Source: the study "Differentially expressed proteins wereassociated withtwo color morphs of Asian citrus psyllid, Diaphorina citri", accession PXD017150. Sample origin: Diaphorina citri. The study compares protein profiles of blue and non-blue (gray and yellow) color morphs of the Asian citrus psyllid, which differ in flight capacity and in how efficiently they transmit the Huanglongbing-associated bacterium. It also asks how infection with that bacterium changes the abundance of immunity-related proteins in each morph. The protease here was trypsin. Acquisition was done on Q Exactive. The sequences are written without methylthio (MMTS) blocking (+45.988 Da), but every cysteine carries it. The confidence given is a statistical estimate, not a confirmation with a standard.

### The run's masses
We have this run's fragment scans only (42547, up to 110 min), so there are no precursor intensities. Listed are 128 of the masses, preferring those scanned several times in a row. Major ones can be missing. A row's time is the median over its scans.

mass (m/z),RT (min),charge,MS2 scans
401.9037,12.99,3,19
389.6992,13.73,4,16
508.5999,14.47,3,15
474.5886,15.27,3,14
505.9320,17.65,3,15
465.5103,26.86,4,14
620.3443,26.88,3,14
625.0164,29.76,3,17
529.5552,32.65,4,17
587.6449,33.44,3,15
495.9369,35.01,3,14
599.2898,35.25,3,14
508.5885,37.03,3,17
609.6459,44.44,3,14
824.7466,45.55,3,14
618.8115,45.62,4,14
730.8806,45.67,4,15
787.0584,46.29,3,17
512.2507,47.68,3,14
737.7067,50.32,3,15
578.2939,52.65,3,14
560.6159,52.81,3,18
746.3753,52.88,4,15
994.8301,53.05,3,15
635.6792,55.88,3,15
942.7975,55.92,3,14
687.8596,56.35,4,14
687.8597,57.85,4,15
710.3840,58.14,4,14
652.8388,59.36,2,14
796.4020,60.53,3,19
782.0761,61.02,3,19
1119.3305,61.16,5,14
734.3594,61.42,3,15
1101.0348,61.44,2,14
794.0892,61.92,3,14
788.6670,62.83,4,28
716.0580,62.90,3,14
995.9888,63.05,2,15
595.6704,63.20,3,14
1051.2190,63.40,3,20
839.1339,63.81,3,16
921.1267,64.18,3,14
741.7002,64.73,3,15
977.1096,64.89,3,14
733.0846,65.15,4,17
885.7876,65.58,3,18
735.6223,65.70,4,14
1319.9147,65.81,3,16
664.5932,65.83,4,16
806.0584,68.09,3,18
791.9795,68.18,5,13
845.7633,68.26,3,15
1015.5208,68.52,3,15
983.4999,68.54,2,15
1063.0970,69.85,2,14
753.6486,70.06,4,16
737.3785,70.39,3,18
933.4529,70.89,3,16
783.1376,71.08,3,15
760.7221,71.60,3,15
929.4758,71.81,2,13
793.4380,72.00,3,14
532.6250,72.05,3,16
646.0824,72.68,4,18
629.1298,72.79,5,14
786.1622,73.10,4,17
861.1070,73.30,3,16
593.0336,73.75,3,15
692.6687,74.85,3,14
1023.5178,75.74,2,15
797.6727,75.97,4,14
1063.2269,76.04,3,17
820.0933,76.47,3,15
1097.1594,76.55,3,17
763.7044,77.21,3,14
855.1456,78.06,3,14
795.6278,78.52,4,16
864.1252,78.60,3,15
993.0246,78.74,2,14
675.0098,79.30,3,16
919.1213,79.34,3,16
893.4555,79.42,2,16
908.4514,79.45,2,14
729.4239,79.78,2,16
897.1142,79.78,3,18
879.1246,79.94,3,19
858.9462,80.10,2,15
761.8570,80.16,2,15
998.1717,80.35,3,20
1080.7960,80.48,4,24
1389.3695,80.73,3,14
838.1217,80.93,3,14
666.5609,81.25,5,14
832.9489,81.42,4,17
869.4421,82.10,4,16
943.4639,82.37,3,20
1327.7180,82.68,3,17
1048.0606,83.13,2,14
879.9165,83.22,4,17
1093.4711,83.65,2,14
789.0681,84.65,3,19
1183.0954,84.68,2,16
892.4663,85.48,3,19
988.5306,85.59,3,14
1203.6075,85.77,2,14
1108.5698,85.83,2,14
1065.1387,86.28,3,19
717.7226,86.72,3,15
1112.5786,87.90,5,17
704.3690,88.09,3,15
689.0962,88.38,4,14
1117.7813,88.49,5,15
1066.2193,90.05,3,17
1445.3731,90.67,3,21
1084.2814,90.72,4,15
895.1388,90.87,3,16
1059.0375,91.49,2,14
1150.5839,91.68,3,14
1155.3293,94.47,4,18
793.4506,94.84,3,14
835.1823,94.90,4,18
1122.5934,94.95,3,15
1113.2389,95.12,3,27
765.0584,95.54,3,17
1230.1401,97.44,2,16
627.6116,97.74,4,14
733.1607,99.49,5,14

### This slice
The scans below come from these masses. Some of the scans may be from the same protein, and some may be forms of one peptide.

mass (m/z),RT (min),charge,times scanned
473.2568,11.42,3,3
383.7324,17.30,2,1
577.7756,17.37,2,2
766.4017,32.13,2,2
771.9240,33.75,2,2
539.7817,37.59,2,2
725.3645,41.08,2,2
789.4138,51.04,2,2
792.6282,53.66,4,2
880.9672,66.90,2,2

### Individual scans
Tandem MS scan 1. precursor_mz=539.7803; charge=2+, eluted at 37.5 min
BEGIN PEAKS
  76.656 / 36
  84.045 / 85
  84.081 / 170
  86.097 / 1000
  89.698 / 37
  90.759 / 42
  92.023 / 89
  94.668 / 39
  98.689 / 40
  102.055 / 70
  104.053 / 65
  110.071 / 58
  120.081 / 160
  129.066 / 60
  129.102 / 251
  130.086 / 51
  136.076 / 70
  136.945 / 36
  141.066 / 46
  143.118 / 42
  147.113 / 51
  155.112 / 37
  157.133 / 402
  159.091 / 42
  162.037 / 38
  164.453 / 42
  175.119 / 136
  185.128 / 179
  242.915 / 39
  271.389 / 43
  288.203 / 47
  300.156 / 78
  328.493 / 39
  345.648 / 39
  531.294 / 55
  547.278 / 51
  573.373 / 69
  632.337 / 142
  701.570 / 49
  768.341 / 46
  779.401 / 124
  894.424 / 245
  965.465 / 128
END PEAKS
Assignments:
175.119 → y_1 +R
288.203 → y_2 +L
531.294 → y_4 +EN
632.337 → y_5 +T
779.401 → y_6 +F
894.424 → y_7 +D
965.465 → y_8 +A
185.128 → b_2 +LA
300.156 → b_3 +D
157.133 → a_2
84.045 → immonium E-H2O
86.097 → immonium L/I
102.055 → immonium E
120.081 → immonium F
Hits: {"LADFTENLR": "99%"}

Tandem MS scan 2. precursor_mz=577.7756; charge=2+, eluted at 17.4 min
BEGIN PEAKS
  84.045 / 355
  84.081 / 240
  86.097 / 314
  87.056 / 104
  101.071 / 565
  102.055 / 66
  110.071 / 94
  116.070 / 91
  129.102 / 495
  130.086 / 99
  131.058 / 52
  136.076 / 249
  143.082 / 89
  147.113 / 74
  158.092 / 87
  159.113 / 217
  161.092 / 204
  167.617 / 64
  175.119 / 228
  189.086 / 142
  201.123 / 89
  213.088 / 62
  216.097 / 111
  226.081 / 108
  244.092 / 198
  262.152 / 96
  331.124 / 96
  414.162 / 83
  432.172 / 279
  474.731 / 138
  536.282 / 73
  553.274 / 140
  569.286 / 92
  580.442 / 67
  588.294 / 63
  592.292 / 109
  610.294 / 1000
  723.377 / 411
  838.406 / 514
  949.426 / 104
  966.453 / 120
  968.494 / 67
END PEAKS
Assignments:
175.119 → y_1 +R
262.152 → y_2 +S
553.274 → y_5 +GYA
610.294 → y_6 +G
723.377 → y_7 +I
838.406 → y_8 +D
966.453 → y_9 +Q
189.086 → b_2 +TS
432.172 → b_4 +QD
158.092 → y_1-NH3
949.426 → y_9-NH3
474.731 → y_9-H2O++
414.162 → b_4-H2O
161.092 → a_2
216.097 → internal-SQ
244.092 → internal-QD
331.124 → internal-SQD
84.045 → immonium Q-NH3
86.097 → immonium L/I
101.071 → immonium Q
136.076 → immonium Y
Hits: {"TSQDIGGYASR": "99%"}

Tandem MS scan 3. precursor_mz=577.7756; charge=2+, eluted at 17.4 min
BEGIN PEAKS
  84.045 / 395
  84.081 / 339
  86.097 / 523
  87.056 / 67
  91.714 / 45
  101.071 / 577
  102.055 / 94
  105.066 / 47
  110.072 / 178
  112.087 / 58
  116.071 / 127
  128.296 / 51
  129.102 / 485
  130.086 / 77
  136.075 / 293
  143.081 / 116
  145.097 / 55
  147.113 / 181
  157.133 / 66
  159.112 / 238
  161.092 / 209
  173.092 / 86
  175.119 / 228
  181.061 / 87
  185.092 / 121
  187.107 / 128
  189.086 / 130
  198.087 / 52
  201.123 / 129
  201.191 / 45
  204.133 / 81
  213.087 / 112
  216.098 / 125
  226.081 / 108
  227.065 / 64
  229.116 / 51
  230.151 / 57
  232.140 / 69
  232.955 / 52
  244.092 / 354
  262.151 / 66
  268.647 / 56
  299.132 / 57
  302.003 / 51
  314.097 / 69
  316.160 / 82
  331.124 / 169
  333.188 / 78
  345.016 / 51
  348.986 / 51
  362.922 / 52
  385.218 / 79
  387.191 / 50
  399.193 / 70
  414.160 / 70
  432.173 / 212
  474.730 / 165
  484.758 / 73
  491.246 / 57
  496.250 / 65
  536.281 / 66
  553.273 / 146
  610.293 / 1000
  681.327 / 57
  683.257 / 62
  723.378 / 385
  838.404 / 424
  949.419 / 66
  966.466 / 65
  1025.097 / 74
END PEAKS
Same precursor as scan 2 and at about the same time. Recurring here: that scan's b_4, y_1, y_2, y_5, y_6, y_7, y_8 and y_9.
Assignments:
175.119 → y_1 +R
262.151 → y_2 +S
333.188 → y_3 +A
496.250 → y_4 +Y
553.273 → y_5 +G
610.293 → y_6 +G
723.378 → y_7 +I
838.404 → y_8 +D
966.466 → y_9 +Q
189.086 → b_2 +TS
432.173 → b_4 +QD
316.160 → y_3-NH3
474.730 → y_9-H2O++
299.132 → b_3-H2O
414.160 → b_4-H2O
161.092 → a_2
198.087 → internal-SQ-H2O
201.123 → internal-DI-CO
216.098 → internal-SQ
229.116 → internal-DI
244.092 → internal-QD
331.124 → internal-SQD
84.045 → immonium Q-NH3
86.097 → immonium L/I
101.071 → immonium Q
112.087 → immonium R-NH3
136.075 → immonium Y
Hits: {"TSQDIGGYASR": "99%"}

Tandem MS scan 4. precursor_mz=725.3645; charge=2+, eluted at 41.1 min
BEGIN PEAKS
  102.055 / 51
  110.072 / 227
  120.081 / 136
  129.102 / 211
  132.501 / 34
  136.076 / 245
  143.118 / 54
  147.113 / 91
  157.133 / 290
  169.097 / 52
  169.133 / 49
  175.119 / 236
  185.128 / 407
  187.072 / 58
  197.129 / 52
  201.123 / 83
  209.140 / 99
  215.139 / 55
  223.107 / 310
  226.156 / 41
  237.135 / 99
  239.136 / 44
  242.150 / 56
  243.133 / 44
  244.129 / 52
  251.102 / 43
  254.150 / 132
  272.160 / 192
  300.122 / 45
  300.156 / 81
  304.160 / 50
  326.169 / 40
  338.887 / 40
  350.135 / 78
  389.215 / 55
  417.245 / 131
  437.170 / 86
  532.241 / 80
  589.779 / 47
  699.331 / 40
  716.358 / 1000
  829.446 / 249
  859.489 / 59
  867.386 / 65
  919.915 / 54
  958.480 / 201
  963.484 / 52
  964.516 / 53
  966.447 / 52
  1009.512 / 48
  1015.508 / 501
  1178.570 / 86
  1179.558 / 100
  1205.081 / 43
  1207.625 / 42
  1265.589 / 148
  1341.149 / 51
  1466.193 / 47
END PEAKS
Assignments:
175.119 → y_1 +R
304.160 → y_2 +E
417.245 → y_3 +I
716.358 → y_6 +PSD
829.446 → y_7 +L
958.480 → y_8 +E
1015.508 → y_9 +G
1178.570 → y_10 +Y
589.779 → y_10++
1265.589 → y_11 +S
185.128 → b_2 +LA
272.160 → b_3 +S
699.331 → y_6-NH3
254.150 → b_3-H2O
157.133 → a_2
187.072 → internal-GE
215.139 → internal-EL-CO
223.107 → internal-SY-CO
243.133 → internal-EL
251.102 → internal-SY
300.156 → internal-GEL
350.135 → internal-YGE
102.055 → immonium E
136.076 → immonium Y
Hits: {"LASYGELPSDIER": "99%"}

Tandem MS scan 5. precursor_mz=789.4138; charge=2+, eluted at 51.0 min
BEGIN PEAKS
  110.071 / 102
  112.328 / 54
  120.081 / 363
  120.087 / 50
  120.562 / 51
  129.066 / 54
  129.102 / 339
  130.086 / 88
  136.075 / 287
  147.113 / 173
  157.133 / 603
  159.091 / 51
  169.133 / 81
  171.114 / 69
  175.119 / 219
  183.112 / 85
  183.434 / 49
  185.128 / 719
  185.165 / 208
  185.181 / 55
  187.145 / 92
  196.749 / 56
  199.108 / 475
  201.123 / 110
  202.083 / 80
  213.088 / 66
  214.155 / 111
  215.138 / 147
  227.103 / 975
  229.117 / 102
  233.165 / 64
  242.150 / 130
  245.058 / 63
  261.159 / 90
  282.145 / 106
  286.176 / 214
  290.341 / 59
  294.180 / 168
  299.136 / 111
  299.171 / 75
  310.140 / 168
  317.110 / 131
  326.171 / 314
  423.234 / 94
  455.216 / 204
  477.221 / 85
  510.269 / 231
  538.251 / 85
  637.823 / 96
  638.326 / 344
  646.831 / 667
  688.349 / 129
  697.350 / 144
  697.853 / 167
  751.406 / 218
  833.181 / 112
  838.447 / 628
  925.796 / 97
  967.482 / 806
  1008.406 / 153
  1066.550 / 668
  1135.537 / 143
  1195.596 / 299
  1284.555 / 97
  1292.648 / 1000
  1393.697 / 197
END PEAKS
Assignments:
175.119 → y_1 +R
423.234 → y_3 +TF
510.269 → y_4 +S
638.326 → y_5 +Q
751.406 → y_6 +L
838.447 → y_7 +S
967.482 → y_8 +E
1066.550 → y_9 +V
1195.596 → y_10 +E
1292.648 → y_11 +P
646.831 → y_11++
1393.697 → y_12 +T
697.350 → y_12++
185.128 → b_2 +AL
286.176 → b_3 +T
637.823 → y_11-H2O++
688.349 → y_12-H2O++
157.133 → a_2
171.114 → internal-TP-CO
183.112 → internal-SL-H2O
187.145 → internal-LT-CO
199.108 → internal-TP
201.123 → internal-SL
214.155 → internal-LQ-CO
215.138 → internal-LT
227.103 → internal-PE
229.117 → internal-EV
242.150 → internal-LQ
326.171 → internal-PEV
455.216 → internal-PEVE
120.081 → immonium F
697.853 → y_12++ 13C
Hits: {"ALTPEVESLQSTFR": "99%"}

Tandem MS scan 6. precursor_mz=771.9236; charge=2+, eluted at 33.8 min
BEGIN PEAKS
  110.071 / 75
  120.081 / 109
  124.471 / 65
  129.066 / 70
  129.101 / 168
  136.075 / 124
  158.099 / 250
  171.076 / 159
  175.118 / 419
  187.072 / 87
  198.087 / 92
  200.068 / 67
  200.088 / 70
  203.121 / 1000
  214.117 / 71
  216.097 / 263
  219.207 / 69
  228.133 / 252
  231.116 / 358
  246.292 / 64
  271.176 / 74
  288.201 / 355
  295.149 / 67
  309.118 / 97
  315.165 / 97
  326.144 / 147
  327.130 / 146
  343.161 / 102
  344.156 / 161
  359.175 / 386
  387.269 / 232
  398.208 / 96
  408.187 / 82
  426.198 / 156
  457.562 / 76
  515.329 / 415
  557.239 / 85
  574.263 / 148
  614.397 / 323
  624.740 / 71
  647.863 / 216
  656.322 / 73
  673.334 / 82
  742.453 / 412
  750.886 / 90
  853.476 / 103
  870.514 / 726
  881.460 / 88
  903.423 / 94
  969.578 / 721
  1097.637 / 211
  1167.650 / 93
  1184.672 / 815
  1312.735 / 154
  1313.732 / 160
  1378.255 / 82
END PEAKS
Assignments:
175.118 → y_1 +R
288.201 → y_2 +L
387.269 → y_3 +V
515.329 → y_4 +Q
614.397 → y_5 +V
742.453 → y_6 +Q
870.514 → y_7 +Q
969.578 → y_8 +V
1097.637 → y_9 +Q
1184.672 → y_10 +S
1312.735 → y_11 +Q
231.116 → b_2 +MV
359.175 → b_3 +Q
574.263 → b_5 +SQ
673.334 → b_6 +V
271.176 → y_2-NH3
853.476 → y_7-NH3
1167.650 → y_10-NH3
647.863 → y_11-H2O++
557.239 → b_5-NH3
203.121 → a_2
198.087 → internal-QS-H2O
216.097 → internal-QS
228.133 → internal-VQ
315.165 → internal-VQS
326.144 → internal-QSQ-H2O
344.156 → internal-QSQ
1313.732 → y_11 13C
Hits: {"MVQSQVQQVQVLR": "99%"}

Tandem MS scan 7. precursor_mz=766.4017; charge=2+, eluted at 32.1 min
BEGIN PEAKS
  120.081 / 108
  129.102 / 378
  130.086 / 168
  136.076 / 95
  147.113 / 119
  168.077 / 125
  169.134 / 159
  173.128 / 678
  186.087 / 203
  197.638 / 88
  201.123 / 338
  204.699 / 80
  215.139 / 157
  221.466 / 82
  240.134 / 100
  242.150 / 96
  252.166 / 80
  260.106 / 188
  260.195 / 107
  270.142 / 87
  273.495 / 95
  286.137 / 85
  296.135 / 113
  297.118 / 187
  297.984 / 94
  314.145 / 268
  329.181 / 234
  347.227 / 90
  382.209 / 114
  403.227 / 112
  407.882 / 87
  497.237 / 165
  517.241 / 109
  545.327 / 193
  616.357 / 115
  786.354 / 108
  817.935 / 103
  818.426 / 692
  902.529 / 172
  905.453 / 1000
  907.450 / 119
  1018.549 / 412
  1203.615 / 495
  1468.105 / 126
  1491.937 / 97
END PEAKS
Assignments:
147.113 → y_1 +K
260.195 → y_2 +L
347.227 → y_3 +S
818.426 → y_8
905.453 → y_9 +S
1018.549 → y_10 +I
1203.615 → y_12 +GQ
201.123 → b_2 +SL
329.181 → b_3 +Q
129.102 → y_1-H2O
130.086 → y_1-NH3
497.237 → b_5-NH3
173.128 → a_2
186.087 → internal-QG
242.150 → internal-LQ
314.145 → internal-QGQ
Hits: {"SLQGQISPSEASSLK": "99%"}

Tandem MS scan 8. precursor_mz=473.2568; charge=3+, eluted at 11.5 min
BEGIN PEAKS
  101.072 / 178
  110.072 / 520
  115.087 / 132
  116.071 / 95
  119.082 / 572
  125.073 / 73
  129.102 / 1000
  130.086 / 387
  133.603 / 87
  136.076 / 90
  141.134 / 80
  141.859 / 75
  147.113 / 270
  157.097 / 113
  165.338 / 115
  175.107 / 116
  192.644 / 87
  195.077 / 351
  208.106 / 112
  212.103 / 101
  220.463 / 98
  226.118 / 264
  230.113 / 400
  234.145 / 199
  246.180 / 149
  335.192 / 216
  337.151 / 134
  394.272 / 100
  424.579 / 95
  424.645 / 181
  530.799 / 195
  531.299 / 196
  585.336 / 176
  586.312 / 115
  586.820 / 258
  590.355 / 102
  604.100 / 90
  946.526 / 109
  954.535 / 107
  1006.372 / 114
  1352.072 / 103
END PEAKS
Assignments:
147.113 → y_1 +K
234.145 → y_2 +S
335.192 → y_3 +T
585.336 → y_5 +HL
530.799 → y_9++
230.113 → b_2 +TQ
129.102 → y_1-H2O
130.086 → y_1-NH3
586.312 → y_10-NH3++
212.103 → b_2-H2O
101.072 → immonium Q
110.072 → immonium H
531.299 → y_9++ 13C
Hits: {"TQQPQLHHLTSK": "99%"}

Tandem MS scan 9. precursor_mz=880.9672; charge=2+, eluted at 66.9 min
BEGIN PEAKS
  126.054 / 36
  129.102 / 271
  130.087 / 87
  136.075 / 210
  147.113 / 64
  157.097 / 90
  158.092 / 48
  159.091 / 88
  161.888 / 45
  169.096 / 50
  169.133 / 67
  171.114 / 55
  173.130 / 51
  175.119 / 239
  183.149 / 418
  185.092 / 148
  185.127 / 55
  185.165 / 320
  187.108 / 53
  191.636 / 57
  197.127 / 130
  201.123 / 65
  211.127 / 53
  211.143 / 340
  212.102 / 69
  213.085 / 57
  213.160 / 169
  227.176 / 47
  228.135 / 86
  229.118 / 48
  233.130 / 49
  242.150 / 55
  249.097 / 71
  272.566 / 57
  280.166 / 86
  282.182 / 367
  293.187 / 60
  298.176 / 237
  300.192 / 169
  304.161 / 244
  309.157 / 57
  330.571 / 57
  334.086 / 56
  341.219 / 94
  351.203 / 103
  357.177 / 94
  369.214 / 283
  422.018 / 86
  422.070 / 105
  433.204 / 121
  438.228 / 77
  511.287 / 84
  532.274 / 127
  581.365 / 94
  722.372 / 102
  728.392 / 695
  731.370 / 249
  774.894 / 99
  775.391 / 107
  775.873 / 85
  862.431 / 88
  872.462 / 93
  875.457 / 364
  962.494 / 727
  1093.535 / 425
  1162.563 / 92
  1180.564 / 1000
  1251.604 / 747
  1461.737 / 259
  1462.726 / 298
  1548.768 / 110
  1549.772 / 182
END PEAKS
Assignments:
175.119 → y_1 +R
304.161 → y_2 +E
433.204 → y_3 +E
532.274 → y_4 +V
728.392 → y_6 +PV
875.457 → y_7 +F
962.494 → y_8 +S
1093.535 → y_9 +M
1180.564 → y_10 +S
1251.604 → y_11 +A
1461.737 → y_13 +PL
731.370 → y_13++
1548.768 → y_14 +S
774.894 → y_14++
213.160 → b_2 +LV
300.192 → b_3 +S
581.365 → b_6 +PLA
158.092 → y_1-NH3
1162.563 → y_10-H2O
722.372 → y_13-H2O++
282.182 → b_3-H2O
185.165 → a_2
157.097 → internal-SP-CO
169.096 → internal-VS-H2O
169.133 → internal-PV-CO
183.149 → internal-PL-CO
185.092 → internal-SP
185.127 → internal-LA
187.108 → internal-VS
197.127 → internal-PV
201.123 → internal-VE-CO
211.143 → internal-PL
229.118 → internal-VE
280.166 → internal-SPL-H2O
298.176 → internal-SPL
369.214 → internal-SPLA
775.391 → y_14++ 13C
1549.772 → y_14 13C
Hits: {"LVSPLASMSFPVVEER": "99%"}

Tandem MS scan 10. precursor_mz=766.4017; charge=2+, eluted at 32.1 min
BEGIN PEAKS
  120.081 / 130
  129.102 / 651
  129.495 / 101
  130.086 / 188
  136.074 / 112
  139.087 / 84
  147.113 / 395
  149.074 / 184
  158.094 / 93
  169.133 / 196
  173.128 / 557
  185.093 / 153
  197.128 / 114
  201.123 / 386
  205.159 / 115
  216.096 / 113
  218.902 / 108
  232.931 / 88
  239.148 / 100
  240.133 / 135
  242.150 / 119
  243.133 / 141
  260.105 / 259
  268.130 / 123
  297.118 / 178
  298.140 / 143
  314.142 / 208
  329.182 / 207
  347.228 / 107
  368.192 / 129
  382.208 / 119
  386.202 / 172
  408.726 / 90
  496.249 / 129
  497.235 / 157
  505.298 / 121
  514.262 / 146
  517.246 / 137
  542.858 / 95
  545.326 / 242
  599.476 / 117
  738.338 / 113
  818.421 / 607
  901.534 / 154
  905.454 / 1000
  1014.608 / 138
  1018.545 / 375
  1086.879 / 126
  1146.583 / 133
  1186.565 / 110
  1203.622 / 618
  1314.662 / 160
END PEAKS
The same precursor as scan 7 and at about the same time. The peaks in common include that scan's b_2, b_3, y_1, y_3, y_8, y_9, y_10 and y_12.
Assignments:
147.113 → y_1 +K
347.228 → y_3 +SL
505.298 → y_5 +AS
818.421 → y_8 +PSE
905.454 → y_9 +S
1018.545 → y_10 +I
1203.622 → y_12 +GQ
201.123 → b_2 +SL
329.182 → b_3 +Q
386.202 → b_4 +G
514.262 → b_5 +Q
129.102 → y_1-H2O
130.086 → y_1-NH3
1314.662 → y_13-NH3
368.192 → b_4-H2O
496.249 → b_5-H2O
497.235 → b_5-NH3
173.128 → a_2
185.093 → internal-SP
242.150 → internal-LQ
314.142 → internal-QGQ
Hits: {"SLQGQISPSEASSLK": "99%"}

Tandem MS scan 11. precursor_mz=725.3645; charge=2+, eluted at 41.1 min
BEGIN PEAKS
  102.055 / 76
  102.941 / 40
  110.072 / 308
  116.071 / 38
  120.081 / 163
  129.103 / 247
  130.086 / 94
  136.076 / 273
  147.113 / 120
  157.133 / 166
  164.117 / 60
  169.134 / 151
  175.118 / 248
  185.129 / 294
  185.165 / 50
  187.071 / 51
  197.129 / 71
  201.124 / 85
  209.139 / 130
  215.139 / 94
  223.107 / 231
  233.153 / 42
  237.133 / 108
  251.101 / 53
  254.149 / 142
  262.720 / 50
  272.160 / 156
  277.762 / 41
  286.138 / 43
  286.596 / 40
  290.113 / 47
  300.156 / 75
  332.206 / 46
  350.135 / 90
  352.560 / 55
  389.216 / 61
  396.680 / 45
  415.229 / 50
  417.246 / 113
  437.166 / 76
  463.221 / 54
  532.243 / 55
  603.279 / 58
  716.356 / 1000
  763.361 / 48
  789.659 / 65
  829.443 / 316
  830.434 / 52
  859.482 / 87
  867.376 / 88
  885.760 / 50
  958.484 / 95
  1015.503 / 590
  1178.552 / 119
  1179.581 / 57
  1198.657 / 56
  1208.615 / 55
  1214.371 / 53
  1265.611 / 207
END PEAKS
The same precursor as scan 4 and at about the same time. Shared peaks include scan 4's b_3, y_1, y_3, y_6, y_7, y_8, y_9 and y_11.
Assignments:
175.118 → y_1 +R
417.246 → y_3 +IE
716.356 → y_6 +PSD
829.443 → y_7 +L
415.229 → y_7++
958.484 → y_8 +E
1015.503 → y_9 +G
1265.611 → y_11 +SY
185.129 → b_2 +LA
272.160 → b_3 +S
254.149 → b_3-H2O
603.279 → b_6-H2O
157.133 → a_2
187.071 → internal-GE
223.107 → internal-SY-CO
251.101 → internal-SY
300.156 → internal-GEL
350.135 → internal-YGE
437.166 → internal-SYGE
463.221 → internal-YGEL
102.055 → immonium E
136.076 → immonium Y
Hits: {"LASYGELPSDIER": "99%"}

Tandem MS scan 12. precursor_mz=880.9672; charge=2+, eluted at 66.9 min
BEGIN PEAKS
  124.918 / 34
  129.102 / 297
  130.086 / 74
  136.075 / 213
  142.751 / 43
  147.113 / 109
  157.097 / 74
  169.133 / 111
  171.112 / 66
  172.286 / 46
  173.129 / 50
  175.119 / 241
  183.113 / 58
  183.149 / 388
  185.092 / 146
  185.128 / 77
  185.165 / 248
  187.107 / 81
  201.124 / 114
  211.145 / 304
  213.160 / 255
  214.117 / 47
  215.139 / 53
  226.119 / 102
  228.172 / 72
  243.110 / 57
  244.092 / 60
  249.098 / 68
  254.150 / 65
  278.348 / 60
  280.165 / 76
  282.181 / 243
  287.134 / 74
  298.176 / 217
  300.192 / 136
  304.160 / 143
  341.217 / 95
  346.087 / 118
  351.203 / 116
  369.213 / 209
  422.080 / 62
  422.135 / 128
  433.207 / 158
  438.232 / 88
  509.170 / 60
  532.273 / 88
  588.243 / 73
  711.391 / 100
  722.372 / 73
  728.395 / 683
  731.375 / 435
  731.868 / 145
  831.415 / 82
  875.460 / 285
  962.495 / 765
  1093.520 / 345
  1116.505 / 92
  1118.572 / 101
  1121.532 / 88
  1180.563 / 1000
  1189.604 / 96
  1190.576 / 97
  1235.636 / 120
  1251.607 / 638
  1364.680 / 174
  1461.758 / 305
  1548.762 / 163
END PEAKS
The same precursor as scan 9 and at about the same time. Shared peaks include that scan's y_7, y_8, y_9, y_10, y_11, y_13, y_13++ and y_14.
Assignments:
175.119 → y_1 +R
304.160 → y_2 +E
433.207 → y_3 +E
532.273 → y_4 +V
728.395 → y_6 +PV
875.460 → y_7 +F
962.495 → y_8 +S
1093.520 → y_9 +M
1180.563 → y_10 +S
1251.607 → y_11 +A
1364.680 → y_12 +L
1461.758 → y_13 +P
731.375 → y_13++
1548.762 → y_14 +S
213.160 → b_2 +LV
300.192 → b_3 +S
287.134 → y_2-NH3
722.372 → y_13-H2O++
282.181 → b_3-H2O
185.165 → a_2
157.097 → internal-SP-CO
183.149 → internal-PL-CO
185.092 → internal-SP
185.128 → internal-LA
187.107 → internal-VS
211.145 → internal-PL
280.165 → internal-SPL-H2O
298.176 → internal-SPL
369.213 → internal-SPLA
Hits: {"LVSPLASMSFPVVEER": "99%"}

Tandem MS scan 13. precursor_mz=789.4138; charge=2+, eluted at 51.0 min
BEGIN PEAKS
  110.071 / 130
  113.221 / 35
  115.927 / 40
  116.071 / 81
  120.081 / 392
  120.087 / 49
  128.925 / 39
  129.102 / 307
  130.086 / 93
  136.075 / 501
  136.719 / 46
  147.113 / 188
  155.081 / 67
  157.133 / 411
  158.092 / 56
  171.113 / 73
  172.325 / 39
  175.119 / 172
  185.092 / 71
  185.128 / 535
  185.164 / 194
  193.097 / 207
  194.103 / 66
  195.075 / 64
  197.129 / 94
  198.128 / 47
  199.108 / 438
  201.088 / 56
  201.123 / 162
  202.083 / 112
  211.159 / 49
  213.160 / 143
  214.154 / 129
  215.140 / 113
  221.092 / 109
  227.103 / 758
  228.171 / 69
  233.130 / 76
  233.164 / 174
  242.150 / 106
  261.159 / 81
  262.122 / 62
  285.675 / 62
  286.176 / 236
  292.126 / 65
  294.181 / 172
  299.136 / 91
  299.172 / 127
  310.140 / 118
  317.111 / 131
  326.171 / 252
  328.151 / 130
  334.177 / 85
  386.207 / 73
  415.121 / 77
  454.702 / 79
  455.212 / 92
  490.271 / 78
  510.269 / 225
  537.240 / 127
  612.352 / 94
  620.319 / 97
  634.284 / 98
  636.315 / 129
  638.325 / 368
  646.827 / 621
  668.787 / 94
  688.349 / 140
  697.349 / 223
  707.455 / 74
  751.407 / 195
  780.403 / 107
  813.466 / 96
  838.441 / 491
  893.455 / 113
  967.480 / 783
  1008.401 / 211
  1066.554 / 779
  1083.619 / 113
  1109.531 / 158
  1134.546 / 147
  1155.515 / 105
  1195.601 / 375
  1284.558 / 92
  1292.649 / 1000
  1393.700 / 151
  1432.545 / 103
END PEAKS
Same precursor as scan 5 and at about the same time. The peaks in common include scan 5's y_7, y_8, y_9, y_10, y_11, y_11++, y_12 and y_12++.
Assignments:
175.119 → y_1 +R
510.269 → y_4 +STF
638.325 → y_5 +Q
751.407 → y_6 +L
838.441 → y_7 +S
967.480 → y_8 +E
1066.554 → y_9 +V
1195.601 → y_10 +E
1292.649 → y_11 +P
646.827 → y_11++
1393.700 → y_12 +T
697.349 → y_12++
185.128 → b_2 +AL
286.176 → b_3 +T
158.092 → y_1-NH3
620.319 → y_5-H2O
688.349 → y_12-H2O++
157.133 → a_2
780.403 → precursor-H2O++
171.113 → internal-TP-CO
197.129 → internal-LT-H2O
199.108 → internal-TP
201.123 → internal-SL
214.154 → internal-LQ-CO
215.140 → internal-LT
227.103 → internal-PE
242.150 → internal-LQ
310.140 → internal-TPE-H2O
326.171 → internal-PEV
328.151 → internal-TPE
455.212 → internal-PEVE
120.081 → immonium F
Hits: {"ALTPEVESLQSTFR": "99%"}

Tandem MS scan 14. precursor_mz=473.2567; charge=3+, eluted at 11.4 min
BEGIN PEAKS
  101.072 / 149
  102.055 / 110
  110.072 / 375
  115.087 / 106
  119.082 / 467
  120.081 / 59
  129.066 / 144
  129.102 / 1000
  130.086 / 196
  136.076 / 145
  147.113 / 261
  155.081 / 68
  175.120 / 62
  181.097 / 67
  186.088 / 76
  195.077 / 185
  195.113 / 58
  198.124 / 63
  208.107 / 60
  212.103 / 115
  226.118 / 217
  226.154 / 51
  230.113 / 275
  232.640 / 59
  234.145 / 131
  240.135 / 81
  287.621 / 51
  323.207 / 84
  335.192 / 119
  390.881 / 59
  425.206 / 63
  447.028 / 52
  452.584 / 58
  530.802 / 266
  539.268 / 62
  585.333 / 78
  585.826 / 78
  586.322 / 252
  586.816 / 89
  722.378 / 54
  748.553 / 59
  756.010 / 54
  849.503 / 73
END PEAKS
The same precursor as scan 8 and at about the same time. The peaks in common include that scan's b_2, y_1, y_2, y_3, y_5 and y_9++.
Assignments:
147.113 → y_1 +K
234.145 → y_2 +S
335.192 → y_3 +T
585.333 → y_5 +HL
530.802 → y_9++
230.113 → b_2 +TQ
129.102 → y_1-H2O
130.086 → y_1-NH3
585.826 → y_10-H2O++
212.103 → b_2-H2O
101.072 → immonium Q
110.072 → immonium H
Hits: {"TQQPQLHHLTSK": "99%"}

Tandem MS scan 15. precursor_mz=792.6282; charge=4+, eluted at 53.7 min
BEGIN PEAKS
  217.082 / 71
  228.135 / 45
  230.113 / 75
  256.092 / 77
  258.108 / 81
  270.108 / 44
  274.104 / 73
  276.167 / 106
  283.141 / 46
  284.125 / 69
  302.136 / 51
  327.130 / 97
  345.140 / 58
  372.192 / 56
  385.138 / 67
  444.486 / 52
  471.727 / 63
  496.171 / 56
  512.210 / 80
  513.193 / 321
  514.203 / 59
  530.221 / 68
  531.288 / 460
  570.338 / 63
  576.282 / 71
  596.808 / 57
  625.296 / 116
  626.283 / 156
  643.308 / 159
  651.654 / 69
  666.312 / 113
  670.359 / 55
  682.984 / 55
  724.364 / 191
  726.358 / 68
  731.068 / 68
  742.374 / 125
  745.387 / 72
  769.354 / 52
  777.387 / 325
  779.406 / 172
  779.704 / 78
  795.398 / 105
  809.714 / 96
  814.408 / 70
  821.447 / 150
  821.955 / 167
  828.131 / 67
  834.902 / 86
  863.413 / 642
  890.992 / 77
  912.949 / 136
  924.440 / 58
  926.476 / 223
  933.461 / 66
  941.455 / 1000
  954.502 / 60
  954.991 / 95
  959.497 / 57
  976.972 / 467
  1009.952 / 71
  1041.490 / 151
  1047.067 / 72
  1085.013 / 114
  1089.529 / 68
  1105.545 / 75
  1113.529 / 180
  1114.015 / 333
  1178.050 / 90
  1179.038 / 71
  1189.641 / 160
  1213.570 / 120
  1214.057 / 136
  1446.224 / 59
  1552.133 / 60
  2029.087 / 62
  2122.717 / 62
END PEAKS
Assignments:
531.288 → y_5
745.387 → y_7 +VD
777.387 → y_14++
834.902 → y_15++ +D
863.413 → y_16++ +G
912.949 → y_17++ +V
941.455 → y_18++ +G
976.972 → y_19++ +A
651.654 → y_19+++
1041.490 → y_20++ +E
1085.013 → y_21++ +S
1113.529 → y_22++ +G
1178.050 → y_23++ +E
1213.570 → y_24++ +A
230.113 → b_2 +QT
530.221 → b_5 +AND
643.308 → b_6 +L
742.374 → b_7 +V
283.141 → b_3-H2O
284.125 → b_3-NH3
512.210 → b_5-H2O
513.193 → b_5-NH3
625.296 → b_6-H2O
626.283 → b_6-NH3
724.364 → b_7-H2O
795.398 → b_8-H2O
924.440 → b_9-H2O
217.082 → internal-SE
228.135 → internal-AGV
256.092 → internal-EGS-H2O
258.108 → internal-AEG
274.104 → internal-EGS
345.140 → internal-AEGS
Hits: {"QTANDLVAEGSEAGVGDATHLRDDVDGLGER": "99%"}

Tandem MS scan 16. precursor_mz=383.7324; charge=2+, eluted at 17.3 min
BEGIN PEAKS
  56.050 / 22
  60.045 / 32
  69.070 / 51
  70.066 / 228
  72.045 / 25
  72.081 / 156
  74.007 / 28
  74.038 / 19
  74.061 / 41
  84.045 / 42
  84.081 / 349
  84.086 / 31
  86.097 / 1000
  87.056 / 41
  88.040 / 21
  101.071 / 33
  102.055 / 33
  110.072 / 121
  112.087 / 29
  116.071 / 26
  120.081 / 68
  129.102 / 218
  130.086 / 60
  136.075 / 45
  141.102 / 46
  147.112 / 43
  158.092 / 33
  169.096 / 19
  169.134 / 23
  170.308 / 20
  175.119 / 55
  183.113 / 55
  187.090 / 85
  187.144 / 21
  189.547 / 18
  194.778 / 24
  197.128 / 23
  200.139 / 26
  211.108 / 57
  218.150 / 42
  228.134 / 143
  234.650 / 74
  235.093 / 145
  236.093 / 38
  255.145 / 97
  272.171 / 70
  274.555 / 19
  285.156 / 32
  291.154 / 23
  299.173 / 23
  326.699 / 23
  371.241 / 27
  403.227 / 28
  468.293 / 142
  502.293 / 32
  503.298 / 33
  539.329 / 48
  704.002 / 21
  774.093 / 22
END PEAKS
Assignments:
175.119 → y_1 +R
272.171 → y_2 +P
371.241 → y_3 +V
468.293 → y_4 +P
234.650 → y_4++
539.329 → y_5 +A
228.134 → b_2 +IN
299.173 → b_3 +A
158.092 → y_1-NH3
255.145 → y_2-NH3
211.108 → b_2-NH3
200.139 → a_2
141.102 → internal-AP-CO
169.096 → internal-AP
169.134 → internal-PV-CO
197.128 → internal-PV
70.066 → immonium P
72.081 → immonium V
86.097 → immonium L/I
87.056 → immonium N
112.087 → immonium R-NH3
Hits: {"INAPVPR": "99%"}

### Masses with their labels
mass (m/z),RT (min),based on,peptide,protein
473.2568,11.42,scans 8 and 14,TQQPQLHHLTSK,"LOW QUALITY PROTEIN: microtubule-actin cross-linking factor 1, isoforms 1/2/3/5 (A0A3Q0J321)"
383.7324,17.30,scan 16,INAPVPR,"LOW QUALITY PROTEIN: microtubule-actin cross-linking factor 1, isoforms 1/2/3/5 (A0A3Q0J321)"
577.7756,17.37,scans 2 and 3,TSQDIGGYASR,"LOW QUALITY PROTEIN: microtubule-actin cross-linking factor 1, isoforms 1/2/3/5 (A0A3Q0J321)"
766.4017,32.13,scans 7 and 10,SLQGQISPSEASSLK,"LOW QUALITY PROTEIN: microtubule-actin cross-linking factor 1, isoforms 1/2/3/5 (A0A3Q0J321)"
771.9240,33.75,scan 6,MVQSQVQQVQVLR,"LOW QUALITY PROTEIN: microtubule-actin cross-linking factor 1, isoforms 1/2/3/5 (A0A3Q0J321)"
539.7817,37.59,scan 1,LADFTENLR,"LOW QUALITY PROTEIN: microtubule-actin cross-linking factor 1, isoforms 1/2/3/5 (A0A3Q0J321)"
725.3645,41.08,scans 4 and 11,LASYGELPSDIER,"LOW QUALITY PROTEIN: microtubule-actin cross-linking factor 1, isoforms 1/2/3/5 (A0A3Q0J321)"
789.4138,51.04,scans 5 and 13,ALTPEVESLQSTFR,"LOW QUALITY PROTEIN: microtubule-actin cross-linking factor 1, isoforms 1/2/3/5 (A0A3Q0J321)"
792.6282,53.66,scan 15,QTANDLVAEGSEAGVGDATHLRDDVDGLGER,"LOW QUALITY PROTEIN: microtubule-actin cross-linking factor 1, isoforms 1/2/3/5 (A0A3Q0J321)"
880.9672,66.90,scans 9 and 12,LVSPLASMSFPVVEER,"LOW QUALITY PROTEIN: microtubule-actin cross-linking factor 1, isoforms 1/2/3/5 (A0A3Q0J321)"

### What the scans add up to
- Scans 1, 2, 3, 4, 5, 6, 7, 8, 9, 10, 11, 12, 13, 14, 15 and 16: 10 peptides of LOW QUALITY PROTEIN: microtubule-actin cross-linking factor 1, isoforms 1/2/3/5 (LOC103512109, A0A3Q0J321). These scans cover residues 534-549, 756-762, 1255-1268, 1326-1338, 4776-4790, 5127-5137, 5320-5332, 5337-5348, 5727-5735 and 5786-5816 of its 7341 residues.